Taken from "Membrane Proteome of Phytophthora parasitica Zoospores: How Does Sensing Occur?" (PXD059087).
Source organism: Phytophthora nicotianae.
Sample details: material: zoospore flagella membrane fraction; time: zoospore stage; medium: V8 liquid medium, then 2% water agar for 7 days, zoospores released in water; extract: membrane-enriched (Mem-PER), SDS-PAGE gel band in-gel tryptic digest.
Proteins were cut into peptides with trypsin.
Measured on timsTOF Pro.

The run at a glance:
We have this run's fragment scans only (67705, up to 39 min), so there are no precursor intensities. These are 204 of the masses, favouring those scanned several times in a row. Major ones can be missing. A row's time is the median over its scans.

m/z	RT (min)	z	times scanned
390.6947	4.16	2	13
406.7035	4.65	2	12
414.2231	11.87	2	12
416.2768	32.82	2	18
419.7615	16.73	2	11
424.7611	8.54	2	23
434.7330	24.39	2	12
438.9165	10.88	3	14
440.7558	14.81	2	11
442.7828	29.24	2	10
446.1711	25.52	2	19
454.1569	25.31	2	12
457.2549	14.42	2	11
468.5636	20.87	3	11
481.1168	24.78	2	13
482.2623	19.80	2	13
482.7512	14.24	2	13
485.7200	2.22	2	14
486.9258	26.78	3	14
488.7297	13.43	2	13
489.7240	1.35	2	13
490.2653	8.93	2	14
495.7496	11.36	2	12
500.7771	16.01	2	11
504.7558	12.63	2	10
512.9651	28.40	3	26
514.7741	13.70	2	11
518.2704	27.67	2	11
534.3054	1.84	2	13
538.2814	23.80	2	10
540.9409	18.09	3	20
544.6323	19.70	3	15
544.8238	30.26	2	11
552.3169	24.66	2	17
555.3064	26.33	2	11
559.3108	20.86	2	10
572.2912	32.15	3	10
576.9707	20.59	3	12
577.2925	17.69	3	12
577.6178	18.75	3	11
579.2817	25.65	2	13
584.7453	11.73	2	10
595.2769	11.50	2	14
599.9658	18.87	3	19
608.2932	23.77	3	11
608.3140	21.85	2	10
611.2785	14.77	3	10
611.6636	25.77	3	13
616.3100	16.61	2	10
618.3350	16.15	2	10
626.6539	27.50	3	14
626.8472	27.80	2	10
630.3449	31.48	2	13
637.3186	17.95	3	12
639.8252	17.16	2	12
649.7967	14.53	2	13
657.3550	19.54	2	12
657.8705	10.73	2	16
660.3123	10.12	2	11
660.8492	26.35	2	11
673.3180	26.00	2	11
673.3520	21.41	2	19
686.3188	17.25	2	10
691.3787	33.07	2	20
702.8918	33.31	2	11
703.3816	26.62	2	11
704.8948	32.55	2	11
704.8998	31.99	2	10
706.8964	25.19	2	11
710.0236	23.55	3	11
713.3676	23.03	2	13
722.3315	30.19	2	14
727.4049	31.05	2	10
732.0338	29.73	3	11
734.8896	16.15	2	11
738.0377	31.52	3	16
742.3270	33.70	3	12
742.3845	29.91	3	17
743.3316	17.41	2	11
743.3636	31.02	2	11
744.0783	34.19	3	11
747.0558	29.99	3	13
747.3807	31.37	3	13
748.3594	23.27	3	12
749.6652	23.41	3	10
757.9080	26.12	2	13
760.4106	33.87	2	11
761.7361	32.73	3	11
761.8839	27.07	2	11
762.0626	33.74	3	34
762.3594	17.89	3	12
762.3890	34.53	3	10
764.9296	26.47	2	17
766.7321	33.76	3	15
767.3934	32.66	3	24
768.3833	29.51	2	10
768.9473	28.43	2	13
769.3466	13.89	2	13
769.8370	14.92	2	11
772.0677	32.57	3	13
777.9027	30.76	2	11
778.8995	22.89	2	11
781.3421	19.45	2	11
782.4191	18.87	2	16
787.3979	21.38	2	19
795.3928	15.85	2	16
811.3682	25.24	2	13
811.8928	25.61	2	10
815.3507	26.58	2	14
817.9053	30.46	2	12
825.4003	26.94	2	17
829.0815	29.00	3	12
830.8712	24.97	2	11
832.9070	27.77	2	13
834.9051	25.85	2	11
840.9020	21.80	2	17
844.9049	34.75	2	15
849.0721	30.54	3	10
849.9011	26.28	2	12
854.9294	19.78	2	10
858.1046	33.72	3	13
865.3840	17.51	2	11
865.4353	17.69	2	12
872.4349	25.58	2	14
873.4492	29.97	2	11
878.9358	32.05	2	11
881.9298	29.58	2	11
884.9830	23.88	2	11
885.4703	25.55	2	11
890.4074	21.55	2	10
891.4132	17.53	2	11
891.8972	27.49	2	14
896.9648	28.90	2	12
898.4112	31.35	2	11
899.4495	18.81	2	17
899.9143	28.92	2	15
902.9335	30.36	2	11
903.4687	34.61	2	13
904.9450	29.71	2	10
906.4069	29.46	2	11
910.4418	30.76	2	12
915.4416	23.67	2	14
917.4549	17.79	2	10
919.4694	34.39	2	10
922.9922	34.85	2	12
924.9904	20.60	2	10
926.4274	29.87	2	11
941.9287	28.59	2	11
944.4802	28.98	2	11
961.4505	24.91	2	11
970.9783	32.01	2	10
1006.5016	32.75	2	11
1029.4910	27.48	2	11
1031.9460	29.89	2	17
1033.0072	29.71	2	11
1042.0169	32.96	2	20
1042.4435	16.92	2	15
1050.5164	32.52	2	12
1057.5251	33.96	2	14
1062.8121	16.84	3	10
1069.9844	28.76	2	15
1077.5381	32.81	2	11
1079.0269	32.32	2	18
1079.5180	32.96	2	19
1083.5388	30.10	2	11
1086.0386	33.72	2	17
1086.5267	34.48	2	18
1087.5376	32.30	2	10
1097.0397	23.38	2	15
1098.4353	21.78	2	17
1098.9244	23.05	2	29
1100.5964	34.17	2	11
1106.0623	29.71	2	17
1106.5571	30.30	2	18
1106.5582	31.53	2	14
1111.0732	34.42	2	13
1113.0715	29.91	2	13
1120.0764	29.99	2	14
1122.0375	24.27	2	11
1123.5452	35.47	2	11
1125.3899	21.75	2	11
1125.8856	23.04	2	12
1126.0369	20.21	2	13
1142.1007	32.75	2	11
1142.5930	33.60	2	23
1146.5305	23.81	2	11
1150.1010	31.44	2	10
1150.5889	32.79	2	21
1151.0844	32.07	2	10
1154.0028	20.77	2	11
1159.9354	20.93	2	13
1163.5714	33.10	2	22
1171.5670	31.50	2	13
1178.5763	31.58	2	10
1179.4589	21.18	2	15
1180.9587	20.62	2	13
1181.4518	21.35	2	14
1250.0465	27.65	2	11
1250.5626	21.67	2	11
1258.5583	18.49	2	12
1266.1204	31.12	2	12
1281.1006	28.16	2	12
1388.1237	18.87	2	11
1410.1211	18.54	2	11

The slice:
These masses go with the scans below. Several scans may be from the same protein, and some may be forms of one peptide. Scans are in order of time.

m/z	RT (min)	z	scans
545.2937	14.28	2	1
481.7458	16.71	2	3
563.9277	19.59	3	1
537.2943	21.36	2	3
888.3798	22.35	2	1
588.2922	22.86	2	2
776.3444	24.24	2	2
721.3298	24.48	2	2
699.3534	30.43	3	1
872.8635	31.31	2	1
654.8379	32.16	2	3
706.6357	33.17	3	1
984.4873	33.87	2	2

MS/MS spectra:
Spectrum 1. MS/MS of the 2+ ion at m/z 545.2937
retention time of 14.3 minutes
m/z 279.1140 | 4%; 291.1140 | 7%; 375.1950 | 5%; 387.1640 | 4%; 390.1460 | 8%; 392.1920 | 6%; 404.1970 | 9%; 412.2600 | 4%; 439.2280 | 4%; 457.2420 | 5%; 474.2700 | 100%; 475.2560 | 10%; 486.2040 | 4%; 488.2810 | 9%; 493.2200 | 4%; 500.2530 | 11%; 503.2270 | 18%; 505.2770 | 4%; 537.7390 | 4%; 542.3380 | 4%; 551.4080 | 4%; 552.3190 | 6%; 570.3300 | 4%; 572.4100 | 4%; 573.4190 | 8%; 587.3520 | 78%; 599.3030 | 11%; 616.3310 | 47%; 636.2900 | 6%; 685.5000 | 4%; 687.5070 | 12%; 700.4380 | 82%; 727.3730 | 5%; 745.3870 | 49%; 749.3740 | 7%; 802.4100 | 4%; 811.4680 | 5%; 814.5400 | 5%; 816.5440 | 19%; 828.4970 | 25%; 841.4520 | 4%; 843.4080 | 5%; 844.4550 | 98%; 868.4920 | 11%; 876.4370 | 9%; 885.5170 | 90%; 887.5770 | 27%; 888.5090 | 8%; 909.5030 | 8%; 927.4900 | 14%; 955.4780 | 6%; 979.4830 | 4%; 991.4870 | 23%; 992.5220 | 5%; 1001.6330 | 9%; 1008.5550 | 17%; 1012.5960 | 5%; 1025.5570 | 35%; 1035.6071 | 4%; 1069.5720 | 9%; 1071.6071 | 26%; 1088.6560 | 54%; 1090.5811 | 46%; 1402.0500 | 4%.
Peak identities:
y4	474.2700
y5 +L	587.3520
y6 +I	700.4380
y7 +Q	828.4970
y8 +G	885.5170
b4	390.1460
b5 +I	503.2270
y4-NH3	457.2420
y5-NH3	570.3300
y7-NH3	811.4680
y8-NH3	868.4920
b5-NH3	486.2040
b6-CH4SO	552.3190
internal-GQIL	412.2600
Interpretation: GM(ox)GQILPTTR (99%)
Source protein: Translation elongation factor aEF-2 (L914_06126, W2JA82)
Likely interfering peptide: VM(ox)VEQLEAR/2 at m/z 545.78, with y4 488.2810, y6 745.3870, y7 844.4550, y8 991.4870

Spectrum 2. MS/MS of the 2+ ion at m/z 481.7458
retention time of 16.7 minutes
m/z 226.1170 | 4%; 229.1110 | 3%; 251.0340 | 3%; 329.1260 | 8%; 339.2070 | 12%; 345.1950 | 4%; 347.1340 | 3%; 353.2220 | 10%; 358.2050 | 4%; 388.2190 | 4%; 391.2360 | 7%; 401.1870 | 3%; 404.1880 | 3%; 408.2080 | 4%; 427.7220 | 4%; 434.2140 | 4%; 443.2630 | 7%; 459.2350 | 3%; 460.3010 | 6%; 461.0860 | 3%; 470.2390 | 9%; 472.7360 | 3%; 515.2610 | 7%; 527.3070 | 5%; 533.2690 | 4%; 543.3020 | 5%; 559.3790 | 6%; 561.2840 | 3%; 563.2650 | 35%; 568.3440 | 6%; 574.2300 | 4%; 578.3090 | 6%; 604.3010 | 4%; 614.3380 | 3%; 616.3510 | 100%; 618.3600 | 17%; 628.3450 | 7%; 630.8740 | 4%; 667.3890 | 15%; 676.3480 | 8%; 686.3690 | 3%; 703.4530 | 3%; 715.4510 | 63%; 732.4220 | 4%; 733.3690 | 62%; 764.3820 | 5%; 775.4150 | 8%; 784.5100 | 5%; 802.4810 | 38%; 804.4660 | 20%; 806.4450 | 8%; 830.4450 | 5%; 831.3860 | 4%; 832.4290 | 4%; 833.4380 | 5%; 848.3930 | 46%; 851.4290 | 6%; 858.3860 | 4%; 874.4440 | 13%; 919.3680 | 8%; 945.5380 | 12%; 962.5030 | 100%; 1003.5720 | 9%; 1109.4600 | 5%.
Peak identities:
y3 +IMK	391.2360
y5 +PQ	616.3510
b3 +C(cam)SV	347.1340
b3-H2O	329.1260
prec-H2O^2	472.7360
Interpretation: C(cam)SVPQIMK (55%)
Source protein: Cytochrome b-c1 complex subunit 6 (L914_10641, W2IU60), if the peptide is right

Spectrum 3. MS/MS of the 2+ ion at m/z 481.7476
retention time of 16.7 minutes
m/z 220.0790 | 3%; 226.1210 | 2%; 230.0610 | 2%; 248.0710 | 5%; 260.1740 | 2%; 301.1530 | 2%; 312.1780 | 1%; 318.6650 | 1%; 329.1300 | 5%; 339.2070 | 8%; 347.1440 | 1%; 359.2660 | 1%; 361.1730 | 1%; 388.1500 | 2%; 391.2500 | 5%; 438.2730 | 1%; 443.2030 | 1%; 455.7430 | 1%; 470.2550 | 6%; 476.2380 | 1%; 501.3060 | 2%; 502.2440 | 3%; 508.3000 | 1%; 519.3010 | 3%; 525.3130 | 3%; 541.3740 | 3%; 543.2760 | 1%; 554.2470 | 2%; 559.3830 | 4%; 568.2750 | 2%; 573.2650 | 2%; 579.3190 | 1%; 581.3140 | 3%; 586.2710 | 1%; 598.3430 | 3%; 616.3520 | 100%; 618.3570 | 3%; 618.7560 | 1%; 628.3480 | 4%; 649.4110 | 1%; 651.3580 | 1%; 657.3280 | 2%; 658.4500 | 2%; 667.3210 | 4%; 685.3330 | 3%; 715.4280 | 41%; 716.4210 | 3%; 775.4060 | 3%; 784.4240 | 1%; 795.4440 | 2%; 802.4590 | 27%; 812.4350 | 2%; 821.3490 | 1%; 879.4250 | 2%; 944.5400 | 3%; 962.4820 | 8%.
Peak identities:
y4	519.3010
y5 +P	616.3520
y6 +V	715.4280
y7 +S	802.4590
b2 +C(cam)S	248.0710
b3 +V	347.1440
b6 +PQI	685.3330
y7-H2O	784.4240
b2-H2O	230.0610
b3-H2O	329.1300
b5-H2O	554.2470
b6-H2O	667.3210
a2	220.0790
internal-PQ	226.1210
internal-PQI	339.2070
internal-VPQI	438.2730
Interpretation: C(cam)SVPQIMK (99%)
Source protein: Cytochrome b-c1 complex subunit 6 (L914_10641, W2IU60)

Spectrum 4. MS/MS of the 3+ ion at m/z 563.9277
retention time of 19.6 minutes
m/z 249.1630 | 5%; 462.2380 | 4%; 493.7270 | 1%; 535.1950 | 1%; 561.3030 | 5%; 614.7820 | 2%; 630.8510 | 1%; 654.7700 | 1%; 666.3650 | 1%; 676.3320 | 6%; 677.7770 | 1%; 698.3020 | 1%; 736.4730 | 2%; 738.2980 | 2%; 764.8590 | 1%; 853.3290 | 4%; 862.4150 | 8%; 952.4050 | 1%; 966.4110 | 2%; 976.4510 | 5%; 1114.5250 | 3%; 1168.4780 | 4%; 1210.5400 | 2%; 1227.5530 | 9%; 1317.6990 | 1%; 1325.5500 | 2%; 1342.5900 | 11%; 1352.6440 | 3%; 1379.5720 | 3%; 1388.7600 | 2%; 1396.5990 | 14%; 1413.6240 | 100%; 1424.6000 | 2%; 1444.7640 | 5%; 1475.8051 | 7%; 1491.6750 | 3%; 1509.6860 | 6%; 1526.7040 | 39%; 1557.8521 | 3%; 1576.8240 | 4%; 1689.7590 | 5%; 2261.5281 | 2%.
Peak identities:
y4	462.2380
y5 +V	561.3030
y6 +D	676.3320
y7 +W	862.4150
y8 +N	976.4510
y10 +NH	1227.5530
y11 +D	1342.5900
y12 +A	1413.6240
y13 +L	1526.7040
b10^2	614.7820
y11-NH3	1325.5500
y12-NH3	1396.5990
y12-H2O^2	698.3020
y13-NH3	1509.6860
b10-H2O	1210.5400
a2	249.1630
Interpretation: YLADNHNWDVTDAR (99%)
Source protein: Translation elongation factor aEF-2 (L914_06126, W2JA82)

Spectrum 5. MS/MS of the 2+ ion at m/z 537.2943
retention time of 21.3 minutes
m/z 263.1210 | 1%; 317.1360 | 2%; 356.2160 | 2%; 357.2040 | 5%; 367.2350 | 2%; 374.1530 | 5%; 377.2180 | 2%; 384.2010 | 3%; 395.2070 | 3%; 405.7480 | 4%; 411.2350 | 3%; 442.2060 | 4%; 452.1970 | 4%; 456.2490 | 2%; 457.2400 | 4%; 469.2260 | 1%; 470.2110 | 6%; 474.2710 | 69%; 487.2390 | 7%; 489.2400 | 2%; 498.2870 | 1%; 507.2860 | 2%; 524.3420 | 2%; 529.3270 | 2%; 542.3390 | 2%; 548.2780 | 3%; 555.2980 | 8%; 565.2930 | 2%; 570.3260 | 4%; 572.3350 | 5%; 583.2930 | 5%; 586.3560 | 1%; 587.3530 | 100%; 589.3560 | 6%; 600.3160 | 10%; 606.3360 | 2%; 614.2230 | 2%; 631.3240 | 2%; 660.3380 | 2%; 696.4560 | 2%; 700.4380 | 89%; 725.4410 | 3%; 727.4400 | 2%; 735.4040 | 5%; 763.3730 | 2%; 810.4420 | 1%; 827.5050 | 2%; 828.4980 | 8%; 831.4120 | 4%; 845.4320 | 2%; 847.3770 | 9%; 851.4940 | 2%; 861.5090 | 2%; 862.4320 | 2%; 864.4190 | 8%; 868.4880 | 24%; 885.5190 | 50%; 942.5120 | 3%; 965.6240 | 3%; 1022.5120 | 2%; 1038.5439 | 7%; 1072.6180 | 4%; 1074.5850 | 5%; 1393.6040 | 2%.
Compared with scan 1, the neutral mass is about 16.00 Da lighter. Recurring here: scan 1's y4, y5, y6, y7 and y8. Moved by the same mass: scan 1's b4 to 374.1530, b5 to 487.2390.
Peak identities:
y3 +TTR	377.2180
y4 +P	474.2710
y5 +L	587.3530
y6 +I	700.4380
y7 +Q	828.4980
y8 +G	885.5190
b4	374.1530
b5 +I	487.2390
b6 +L	600.3160
y4-H2O	456.2490
y4-NH3	457.2400
y5-NH3	570.3260
y7-H2O^2	405.7480
y8-NH3	868.4880
b5-H2O	469.2260
b5-NH3	470.2110
b6-NH3	583.2930
Interpretation: GMGQILPTTR (99%)
Source protein: Translation elongation factor aEF-2 (L914_06126, W2JA82)

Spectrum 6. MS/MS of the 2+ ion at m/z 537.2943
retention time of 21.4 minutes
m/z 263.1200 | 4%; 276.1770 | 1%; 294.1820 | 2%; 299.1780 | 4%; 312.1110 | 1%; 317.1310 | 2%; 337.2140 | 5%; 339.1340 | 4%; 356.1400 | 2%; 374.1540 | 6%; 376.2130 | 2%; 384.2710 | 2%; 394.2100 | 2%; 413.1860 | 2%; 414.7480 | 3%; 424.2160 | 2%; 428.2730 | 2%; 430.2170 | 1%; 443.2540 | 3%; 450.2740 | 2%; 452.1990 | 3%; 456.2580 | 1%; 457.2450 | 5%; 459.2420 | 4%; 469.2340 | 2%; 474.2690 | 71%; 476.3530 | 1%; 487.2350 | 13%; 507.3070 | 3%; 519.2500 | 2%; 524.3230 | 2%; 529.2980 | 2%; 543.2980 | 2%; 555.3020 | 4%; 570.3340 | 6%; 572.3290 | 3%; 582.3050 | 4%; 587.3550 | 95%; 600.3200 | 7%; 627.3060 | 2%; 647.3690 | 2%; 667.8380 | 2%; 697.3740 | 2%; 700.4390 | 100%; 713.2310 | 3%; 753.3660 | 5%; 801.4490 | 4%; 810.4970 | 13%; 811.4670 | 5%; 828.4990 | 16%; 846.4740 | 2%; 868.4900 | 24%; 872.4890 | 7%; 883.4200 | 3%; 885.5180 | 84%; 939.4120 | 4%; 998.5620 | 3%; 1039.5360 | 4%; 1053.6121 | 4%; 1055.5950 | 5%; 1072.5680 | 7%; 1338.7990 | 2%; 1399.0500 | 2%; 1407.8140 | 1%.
Same precursor as scan 5 and at about the same time. Recurring here: that scan's b4, b5, b6, y4, y5, y6, y7 and y8.
Peak identities:
y4	474.2690
y5 +L	587.3550
y5^2	294.1820
y6 +I	700.4390
y7 +Q	828.4990
y7^2	414.7480
y8 +G	885.5180
b4	374.1540
b5 +I	487.2350
b6 +L	600.3200
b7 +P	697.3740
y4-H2O	456.2580
y4-NH3	457.2450
y5-NH3	570.3340
y7-NH3	811.4670
y8-NH3	868.4900
b4-H2O	356.1400
b6-H2O	582.3050
a5	459.2420
a6	572.3290
internal-MGQ	317.1310
internal-MGQI	430.2170
Interpretation: GMGQILPTTR (99%)
Source protein: Translation elongation factor aEF-2 (L914_06126, W2JA82)

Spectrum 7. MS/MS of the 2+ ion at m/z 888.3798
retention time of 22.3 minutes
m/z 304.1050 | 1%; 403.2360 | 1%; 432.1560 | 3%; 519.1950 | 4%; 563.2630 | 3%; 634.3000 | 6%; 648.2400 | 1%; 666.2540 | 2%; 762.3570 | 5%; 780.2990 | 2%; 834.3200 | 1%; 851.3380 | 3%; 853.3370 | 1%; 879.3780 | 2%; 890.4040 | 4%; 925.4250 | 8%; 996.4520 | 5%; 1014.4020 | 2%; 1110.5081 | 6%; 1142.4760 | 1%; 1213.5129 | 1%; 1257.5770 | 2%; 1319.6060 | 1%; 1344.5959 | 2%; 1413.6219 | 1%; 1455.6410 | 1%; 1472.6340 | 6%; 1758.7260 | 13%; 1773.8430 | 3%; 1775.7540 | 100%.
Peak identities:
y3 +LDR	403.2360
y4 +C(cam)	563.2630
y5 +A	634.3000
y6 +Q	762.3570
y7 +Y	925.4250
y8 +A	996.4520
y9 +N	1110.5081
y10 +F	1257.5770
y11 +S	1344.5959
y12 +Q	1472.6340
b3 +C(cam)E(me)Q	432.1560
b4 +S	519.1950
b5 +F	666.2540
b6 +N	780.2990
b7 +A	851.3380
b8 +Y	1014.4020
b9 +Q	1142.4760
b10 +A	1213.5129
y12-NH3	1455.6410
b5-H2O	648.2400
b7-NH3	834.3200
prec-H2O^2	879.3780
prec	1775.7540
Interpretation: C(cam)E(me)QSFNAYQAC(cam)LDR (90%)
Source protein: Cytochrome b-c1 complex subunit 6 (L914_10641, W2IU60)

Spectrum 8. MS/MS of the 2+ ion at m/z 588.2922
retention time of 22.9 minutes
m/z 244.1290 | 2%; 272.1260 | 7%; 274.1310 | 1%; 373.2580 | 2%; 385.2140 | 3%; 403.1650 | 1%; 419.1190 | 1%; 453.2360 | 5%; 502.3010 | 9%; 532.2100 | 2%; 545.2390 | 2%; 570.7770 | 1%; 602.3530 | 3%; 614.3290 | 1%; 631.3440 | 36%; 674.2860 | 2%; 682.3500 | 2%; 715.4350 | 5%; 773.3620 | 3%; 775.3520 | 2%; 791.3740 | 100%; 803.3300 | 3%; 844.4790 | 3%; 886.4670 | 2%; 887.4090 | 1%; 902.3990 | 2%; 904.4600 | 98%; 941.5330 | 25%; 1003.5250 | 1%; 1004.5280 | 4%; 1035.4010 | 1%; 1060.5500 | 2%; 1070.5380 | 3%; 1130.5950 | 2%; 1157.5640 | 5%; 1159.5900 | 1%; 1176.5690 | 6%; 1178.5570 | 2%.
Peak identities:
y3 +VVR	373.2580
y4 +E	502.3010
y5 +E	631.3440
y6 +C(cam)	791.3740
y7 +L	904.4600
y8 +V	1003.5250
y9 +G	1060.5500
b3 +DGV	272.1260
b4 +L	385.2140
b5 +C(cam)	545.2390
b6 +E	674.2860
b7 +E	803.3300
b8 +V	902.3990
y6-H2O	773.3620
a3	244.1290
internal-LC(cam)E	403.1650
internal-LC(cam)EE	532.2100
Interpretation: DGVLC(cam)EEVVR (99%)
Source protein: Translation elongation factor aEF-2 (L914_06126, W2JA82)
Likely interfering peptide: YAPEIAAEAIK/2 at m/z 588.32, with y6 602.3530, y7 715.4350, y8 844.4790, y9 941.5330

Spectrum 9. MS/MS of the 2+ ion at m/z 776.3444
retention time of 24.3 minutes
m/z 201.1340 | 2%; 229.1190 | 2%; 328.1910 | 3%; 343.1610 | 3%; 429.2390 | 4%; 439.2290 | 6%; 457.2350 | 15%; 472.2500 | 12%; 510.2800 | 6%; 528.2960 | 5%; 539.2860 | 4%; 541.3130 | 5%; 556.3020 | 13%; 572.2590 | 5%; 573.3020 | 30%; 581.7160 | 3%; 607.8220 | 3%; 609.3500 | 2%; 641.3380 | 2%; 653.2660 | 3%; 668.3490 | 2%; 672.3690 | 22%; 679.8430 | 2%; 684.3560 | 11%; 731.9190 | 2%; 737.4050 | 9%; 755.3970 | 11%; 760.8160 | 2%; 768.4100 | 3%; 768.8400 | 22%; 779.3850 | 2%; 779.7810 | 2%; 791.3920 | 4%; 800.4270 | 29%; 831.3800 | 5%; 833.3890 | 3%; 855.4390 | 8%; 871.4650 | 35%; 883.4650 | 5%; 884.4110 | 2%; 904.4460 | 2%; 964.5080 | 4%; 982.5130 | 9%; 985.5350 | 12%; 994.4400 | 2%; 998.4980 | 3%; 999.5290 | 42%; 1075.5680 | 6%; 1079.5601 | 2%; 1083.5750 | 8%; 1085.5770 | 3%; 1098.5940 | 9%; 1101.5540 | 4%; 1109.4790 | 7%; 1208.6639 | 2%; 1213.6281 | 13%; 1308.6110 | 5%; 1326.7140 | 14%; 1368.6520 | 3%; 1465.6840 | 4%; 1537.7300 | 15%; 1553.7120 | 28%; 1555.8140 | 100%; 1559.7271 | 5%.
Peak identities: -
Interpretation: none found

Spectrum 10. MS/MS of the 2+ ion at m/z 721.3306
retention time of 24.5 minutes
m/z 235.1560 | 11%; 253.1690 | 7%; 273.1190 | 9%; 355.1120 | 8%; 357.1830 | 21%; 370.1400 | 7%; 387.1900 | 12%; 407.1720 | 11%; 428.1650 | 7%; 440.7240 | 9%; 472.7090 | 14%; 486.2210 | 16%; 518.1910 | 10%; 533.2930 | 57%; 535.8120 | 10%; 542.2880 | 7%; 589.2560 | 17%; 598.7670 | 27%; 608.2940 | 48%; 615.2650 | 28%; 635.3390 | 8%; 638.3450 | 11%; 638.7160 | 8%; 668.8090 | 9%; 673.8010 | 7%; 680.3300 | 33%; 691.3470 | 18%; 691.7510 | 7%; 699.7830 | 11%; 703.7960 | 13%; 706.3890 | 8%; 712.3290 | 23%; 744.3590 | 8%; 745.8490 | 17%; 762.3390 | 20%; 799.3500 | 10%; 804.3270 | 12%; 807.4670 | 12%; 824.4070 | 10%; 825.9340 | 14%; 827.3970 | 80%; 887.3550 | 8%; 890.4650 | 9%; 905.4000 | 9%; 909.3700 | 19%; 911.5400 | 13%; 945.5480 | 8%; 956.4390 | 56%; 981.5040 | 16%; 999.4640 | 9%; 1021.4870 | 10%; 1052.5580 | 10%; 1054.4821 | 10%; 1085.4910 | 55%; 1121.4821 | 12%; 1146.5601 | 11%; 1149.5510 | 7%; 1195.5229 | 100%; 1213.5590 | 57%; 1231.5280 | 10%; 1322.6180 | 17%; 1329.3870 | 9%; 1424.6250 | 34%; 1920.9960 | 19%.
Peak identities:
y5	533.2930
y6 +M(ox)	680.3300
y7 +F	827.3970
y8 +E	956.4390
y9 +E	1085.4910
y10 +Q	1213.5590
b3 +DLQ	357.1830
b4 +E	486.2210
b5 +E	615.2650
b6 +F	762.3390
b7 +M(ox)	909.3700
y9-CH4SO	1021.4870
y10-CH4SO	1149.5510
y10-H2O	1195.5229
y10-NH3^2	598.7670
prec-H2O^2	712.3290
internal-GTEV	387.1900
Interpretation: DLQEEFM(ox)GTEVK (99%)
Source protein: Translation elongation factor aEF-2 (L914_06126, W2JA82)

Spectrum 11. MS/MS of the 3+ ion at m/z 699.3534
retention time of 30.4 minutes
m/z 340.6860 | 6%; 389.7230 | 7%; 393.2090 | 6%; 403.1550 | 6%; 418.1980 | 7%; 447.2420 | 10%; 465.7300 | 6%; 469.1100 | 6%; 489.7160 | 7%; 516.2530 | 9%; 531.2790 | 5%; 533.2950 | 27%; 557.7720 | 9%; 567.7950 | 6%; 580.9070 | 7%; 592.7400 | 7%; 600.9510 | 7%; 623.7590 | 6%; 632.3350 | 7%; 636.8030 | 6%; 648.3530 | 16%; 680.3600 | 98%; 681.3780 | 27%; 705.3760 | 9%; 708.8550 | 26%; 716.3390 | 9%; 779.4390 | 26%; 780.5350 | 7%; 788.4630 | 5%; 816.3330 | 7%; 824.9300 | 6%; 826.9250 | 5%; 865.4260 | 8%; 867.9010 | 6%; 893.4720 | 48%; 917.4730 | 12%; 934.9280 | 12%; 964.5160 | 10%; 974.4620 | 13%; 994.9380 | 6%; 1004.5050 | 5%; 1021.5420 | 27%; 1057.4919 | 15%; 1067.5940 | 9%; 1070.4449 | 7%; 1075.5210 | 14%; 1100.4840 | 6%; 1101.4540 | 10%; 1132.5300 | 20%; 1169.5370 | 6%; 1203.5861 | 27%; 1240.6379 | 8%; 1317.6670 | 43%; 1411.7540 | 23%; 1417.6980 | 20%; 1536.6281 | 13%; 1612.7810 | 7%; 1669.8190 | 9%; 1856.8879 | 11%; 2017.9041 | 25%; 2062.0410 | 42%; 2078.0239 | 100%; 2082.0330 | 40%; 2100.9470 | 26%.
Peak identities:
y5	533.2950
y6 +F	680.3600
y6^2	340.6860
y7 +V	779.4390
y8 +N	893.4720
y8^2	447.2420
y9 +A	964.5160
y10 +G	1021.5420
b5	648.3530
b6 +G	705.3760
b9 +PDG	974.4620
b10 +T	1075.5210
b11 +G	1132.5300
b12 +A	1203.5861
b14^2 +NV	708.8550
y10-NH3	1004.5050
y15-NH3^2	716.3390
b7-NH3^2	393.2090
b10-H2O	1057.4919
b11-H2O^2	557.7720
Interpretation: KIWGYGPDGTGANVFVDATK (90%)
Source protein: Translation elongation factor aEF-2 (L914_06126, W2JA82)

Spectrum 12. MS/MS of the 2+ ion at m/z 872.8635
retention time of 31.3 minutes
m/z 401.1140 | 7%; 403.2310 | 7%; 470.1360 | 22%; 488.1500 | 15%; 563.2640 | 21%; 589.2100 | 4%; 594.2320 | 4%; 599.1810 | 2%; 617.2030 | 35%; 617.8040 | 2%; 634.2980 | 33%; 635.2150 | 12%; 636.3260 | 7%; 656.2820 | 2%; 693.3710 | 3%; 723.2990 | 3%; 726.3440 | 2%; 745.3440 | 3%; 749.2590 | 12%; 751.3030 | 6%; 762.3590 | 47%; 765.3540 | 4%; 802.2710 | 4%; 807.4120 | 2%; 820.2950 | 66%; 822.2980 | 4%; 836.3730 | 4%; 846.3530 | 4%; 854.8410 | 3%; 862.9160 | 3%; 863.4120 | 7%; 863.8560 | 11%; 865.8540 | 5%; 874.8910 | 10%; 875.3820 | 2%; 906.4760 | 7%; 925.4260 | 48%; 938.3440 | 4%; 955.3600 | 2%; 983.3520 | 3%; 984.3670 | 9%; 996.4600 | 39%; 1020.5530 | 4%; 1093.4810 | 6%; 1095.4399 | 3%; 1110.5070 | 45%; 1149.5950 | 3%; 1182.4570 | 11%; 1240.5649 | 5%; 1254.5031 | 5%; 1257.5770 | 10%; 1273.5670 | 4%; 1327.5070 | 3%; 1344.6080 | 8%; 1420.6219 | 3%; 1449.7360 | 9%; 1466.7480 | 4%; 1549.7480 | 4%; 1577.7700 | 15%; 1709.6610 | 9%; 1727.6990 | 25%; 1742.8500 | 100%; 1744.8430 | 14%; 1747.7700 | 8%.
Relative to scan 7, this peptide measures about 31.03 Da lighter. Shared peaks include that scan's y4, y5, y6, y7, y8, y9, y10 and y11. Moved by the same mass: scan 7's b3 to 401.1140, b4 to 488.1500, b5 to 635.2150, b6 to 749.2590, b7 to 820.2950.
Peak identities:
y3 +LDR	403.2310
y4 +C(cam)	563.2640
y5 +A	634.2980
y6 +Q	762.3590
y7 +Y	925.4260
y8 +A	996.4600
y9 +N	1110.5070
y10 +F	1257.5770
y11 +S	1344.6080
b3 +C(cam)EQ(-nh3)	401.1140
b4 +S	488.1500
b5 +F	635.2150
b6 +N	749.2590
b7 +A	820.2950
b8 +Y	983.3520
b10 +QA	1182.4570
y9-NH3	1093.4810
b4-H2O	470.1360
b5-H2O	617.2030
a8	955.3600
prec-H2O^2	863.8560
Interpretation: C(cam)EQ(-nh3)SFNAYQAC(cam)LDR (75%)
Source protein: Cytochrome b-c1 complex subunit 6 (L914_10641, W2IU60), if the peptide is right

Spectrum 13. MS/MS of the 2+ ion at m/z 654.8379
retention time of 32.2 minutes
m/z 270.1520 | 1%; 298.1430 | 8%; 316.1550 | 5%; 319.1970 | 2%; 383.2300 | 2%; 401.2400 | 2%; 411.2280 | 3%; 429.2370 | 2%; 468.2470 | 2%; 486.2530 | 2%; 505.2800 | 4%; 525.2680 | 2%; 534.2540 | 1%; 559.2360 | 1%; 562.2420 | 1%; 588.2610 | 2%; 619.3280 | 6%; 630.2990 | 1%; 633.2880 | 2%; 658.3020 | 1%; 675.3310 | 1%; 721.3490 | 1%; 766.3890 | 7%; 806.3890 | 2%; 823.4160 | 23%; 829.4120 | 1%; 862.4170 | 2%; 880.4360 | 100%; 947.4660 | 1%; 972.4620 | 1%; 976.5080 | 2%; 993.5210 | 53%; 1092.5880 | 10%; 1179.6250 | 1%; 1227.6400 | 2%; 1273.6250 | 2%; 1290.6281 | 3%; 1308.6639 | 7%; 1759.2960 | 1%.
Peak identities:
y3 +ATK	319.1970
y4 +W	505.2800
y5 +N	619.3280
y6 +F	766.3890
y7 +G	823.4160
y8 +G	880.4360
y9 +L	993.5210
y10 +V	1092.5880
y11 +S	1179.6250
b3 +ESV	316.1550
b4 +L	429.2370
b5 +G	486.2530
y7-NH3	806.3890
y8-H2O	862.4170
b3-H2O	298.1430
b4-H2O	411.2280
b5-H2O	468.2470
b6-H2O	525.2680
b9-H2O	972.4620
a4	401.2400
prec	1308.6639
Interpretation: ESVLGGFNWATK (99%)
Source protein: Translation elongation factor aEF-2 (L914_06126, W2JA82)

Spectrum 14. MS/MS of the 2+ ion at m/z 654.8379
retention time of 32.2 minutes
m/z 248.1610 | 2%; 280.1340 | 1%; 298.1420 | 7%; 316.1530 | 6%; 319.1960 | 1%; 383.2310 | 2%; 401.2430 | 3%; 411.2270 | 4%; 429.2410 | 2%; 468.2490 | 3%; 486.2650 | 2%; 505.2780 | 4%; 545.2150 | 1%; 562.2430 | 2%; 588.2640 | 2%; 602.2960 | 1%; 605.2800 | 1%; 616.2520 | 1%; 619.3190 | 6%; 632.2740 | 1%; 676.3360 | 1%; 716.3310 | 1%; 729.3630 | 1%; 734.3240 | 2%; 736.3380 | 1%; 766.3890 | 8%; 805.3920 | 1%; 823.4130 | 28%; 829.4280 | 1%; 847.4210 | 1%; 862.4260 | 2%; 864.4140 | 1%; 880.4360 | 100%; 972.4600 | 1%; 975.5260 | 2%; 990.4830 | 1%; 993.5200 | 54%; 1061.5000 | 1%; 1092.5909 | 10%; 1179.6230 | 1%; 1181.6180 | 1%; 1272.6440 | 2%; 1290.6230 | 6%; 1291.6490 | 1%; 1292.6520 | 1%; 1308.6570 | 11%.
Same precursor as scan 13 and at about the same time. The peaks in common include scan 13's y4, y5, y6, y7, y8, y9, y10 and y11.
Peak identities:
y2 +TK	248.1610
y3 +A	319.1960
y4 +W	505.2780
y5 +N	619.3190
y6 +F	766.3890
y7 +G	823.4130
y8 +G	880.4360
y9 +L	993.5200
y10 +V	1092.5909
y11 +S	1179.6230
b3 +ESV	316.1530
b4 +L	429.2410
b5 +G	486.2650
b9	990.4830
b10 +A	1061.5000
y5-NH3	602.2960
y7-H2O	805.3920
y8-H2O	862.4260
b3-H2O	298.1420
b4-H2O	411.2270
b5-H2O	468.2490
b9-H2O	972.4600
a4	401.2430
prec	1308.6570
Interpretation: ESVLGGFNWATK (99%)
Source protein: Translation elongation factor aEF-2 (L914_06126, W2JA82)

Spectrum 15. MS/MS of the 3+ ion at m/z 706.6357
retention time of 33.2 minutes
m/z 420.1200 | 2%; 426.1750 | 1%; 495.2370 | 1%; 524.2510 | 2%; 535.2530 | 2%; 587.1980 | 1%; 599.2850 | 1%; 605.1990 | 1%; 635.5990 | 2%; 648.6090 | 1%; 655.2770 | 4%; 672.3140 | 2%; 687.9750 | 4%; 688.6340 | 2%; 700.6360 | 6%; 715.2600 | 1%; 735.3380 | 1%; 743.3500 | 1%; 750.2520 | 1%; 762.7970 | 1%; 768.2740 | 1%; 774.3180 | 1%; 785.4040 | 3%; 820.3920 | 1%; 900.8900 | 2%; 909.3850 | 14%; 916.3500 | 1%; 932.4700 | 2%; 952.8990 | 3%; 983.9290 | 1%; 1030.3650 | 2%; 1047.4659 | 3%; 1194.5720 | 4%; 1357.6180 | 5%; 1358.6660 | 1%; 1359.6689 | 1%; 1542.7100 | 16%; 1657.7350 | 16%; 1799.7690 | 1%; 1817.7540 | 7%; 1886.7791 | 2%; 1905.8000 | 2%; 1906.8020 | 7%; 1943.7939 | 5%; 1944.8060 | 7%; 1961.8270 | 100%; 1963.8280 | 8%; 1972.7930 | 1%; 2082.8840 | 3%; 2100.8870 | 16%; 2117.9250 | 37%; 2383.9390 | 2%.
Peak identities:
y4	535.2530
y5 +H	672.3140
y6 +L	785.4040
y7 +F	932.4700
y8^2 +D	524.2510
y9 +F	1194.5720
y10 +Y	1357.6180
y11^2 +Q	743.3500
y12 +G	1542.7100
y13 +D	1657.7350
y14 +C(cam)	1817.7540
y14^2	909.3850
y15^2 +S	952.8990
y16 +G	1961.8270
y5-NH3	655.2770
y14-H2O	1799.7690
y15-H2O	1886.7791
y16-H2O	1943.7939
y16-NH3	1944.8060
prec-H2O^3	700.6360
internal-GSC(cam)D	420.1200
Interpretation: GVGSC(cam)DGQYFDFLHC(cam)IDK (90%)
Source protein: Cytochrome b-c1 complex subunit 6 (L914_10641, W2IU60)

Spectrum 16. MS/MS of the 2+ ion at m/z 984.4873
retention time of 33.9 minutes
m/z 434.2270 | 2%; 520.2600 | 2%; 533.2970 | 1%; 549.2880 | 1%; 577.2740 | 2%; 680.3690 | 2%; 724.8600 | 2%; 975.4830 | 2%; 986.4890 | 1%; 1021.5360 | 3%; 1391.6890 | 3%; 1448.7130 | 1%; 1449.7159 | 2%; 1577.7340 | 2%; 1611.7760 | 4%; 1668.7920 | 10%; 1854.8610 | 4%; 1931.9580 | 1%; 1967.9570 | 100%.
Against scan 11, the neutral mass is about 128.08 Da lighter. Recurring here: scan 11's y5, y6 and y10.
Peak identities:
y4	434.2270
y5 +V	533.2970
y6 +F	680.3690
y10	1021.5360
y14	1391.6890
y15 +G	1448.7130
y15^2	724.8600
y16 +Y	1611.7760
y17 +G	1668.7920
y18 +W	1854.8610
b4	520.2600
b5 +G	577.2740
a5	549.2880
prec-H2O^2	975.4830
prec	1967.9570
Interpretation: IWGYGPDGTGANVFVDATK (99%)
Source protein: Translation elongation factor aEF-2 (L914_06126, W2JA82)

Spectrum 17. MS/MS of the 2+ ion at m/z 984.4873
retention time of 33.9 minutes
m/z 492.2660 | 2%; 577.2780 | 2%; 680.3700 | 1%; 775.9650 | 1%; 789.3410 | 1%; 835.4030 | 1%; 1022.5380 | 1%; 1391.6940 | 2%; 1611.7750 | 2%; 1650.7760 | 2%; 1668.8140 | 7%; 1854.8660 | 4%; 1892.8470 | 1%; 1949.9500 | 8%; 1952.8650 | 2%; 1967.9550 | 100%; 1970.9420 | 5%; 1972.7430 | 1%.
Same precursor as scan 16 and at about the same time. Shared peaks include scan 16's b5, y6, y14, y16, y17 and y18.
Peak identities:
y6	680.3700
y14	1391.6940
y16 +YG	1611.7750
y17 +G	1668.8140
y18 +W	1854.8660
b5	577.2780
b7 +PD	789.3410
y17-H2O	1650.7760
prec	1967.9550
Interpretation: IWGYGPDGTGANVFVDATK (90%)
Source protein: Translation elongation factor aEF-2 (L914_06126, W2JA82)

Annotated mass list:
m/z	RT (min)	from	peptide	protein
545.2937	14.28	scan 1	GM(ox)GQILPTTR	Translation elongation factor aEF-2 (W2JA82)
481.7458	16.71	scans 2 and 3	C(cam)SVPQIMK	Cytochrome b-c1 complex subunit 6 (W2IU60)
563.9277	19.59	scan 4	YLADNHNWDVTDAR	Translation elongation factor aEF-2 (W2JA82)
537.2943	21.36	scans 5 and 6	GMGQILPTTR	Translation elongation factor aEF-2 (W2JA82)
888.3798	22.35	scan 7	C(cam)E(me)QSFNAYQAC(cam)LDR	Cytochrome b-c1 complex subunit 6 (W2IU60)
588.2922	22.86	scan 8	DGVLC(cam)EEVVR	Translation elongation factor aEF-2 (W2JA82)
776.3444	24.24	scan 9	unassigned	-
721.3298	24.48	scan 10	DLQEEFM(ox)GTEVK	Translation elongation factor aEF-2 (W2JA82)
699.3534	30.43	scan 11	KIWGYGPDGTGANVFVDATK	Translation elongation factor aEF-2 (W2JA82)
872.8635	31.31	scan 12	C(cam)EQ(-nh3)SFNAYQAC(cam)LDR (uncertain)	Cytochrome b-c1 complex subunit 6 (W2IU60), if the peptide is right
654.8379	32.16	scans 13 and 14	ESVLGGFNWATK	Translation elongation factor aEF-2 (W2JA82)
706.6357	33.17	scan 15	GVGSC(cam)DGQYFDFLHC(cam)IDK	Cytochrome b-c1 complex subunit 6 (W2IU60)
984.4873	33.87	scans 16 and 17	IWGYGPDGTGANVFVDATK	Translation elongation factor aEF-2 (W2JA82)

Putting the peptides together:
- Scans 1, 4, 5, 6, 8, 10, 11, 13, 14, 16 and 17: 7 peptides of Translation elongation factor aEF-2 (L914_06126, W2JA82). These scans cover residues 558-569, 634-667, 677-698 and 717-726 of its 858 residues.
- Scans 3, 7 and 15: 3 peptides of Cytochrome b-c1 complex subunit 6 (L914_10641, W2IU60). These scans cover residues 21-34 and 39-64 of its 67 residues. Scans 2 and 12 may belong here too.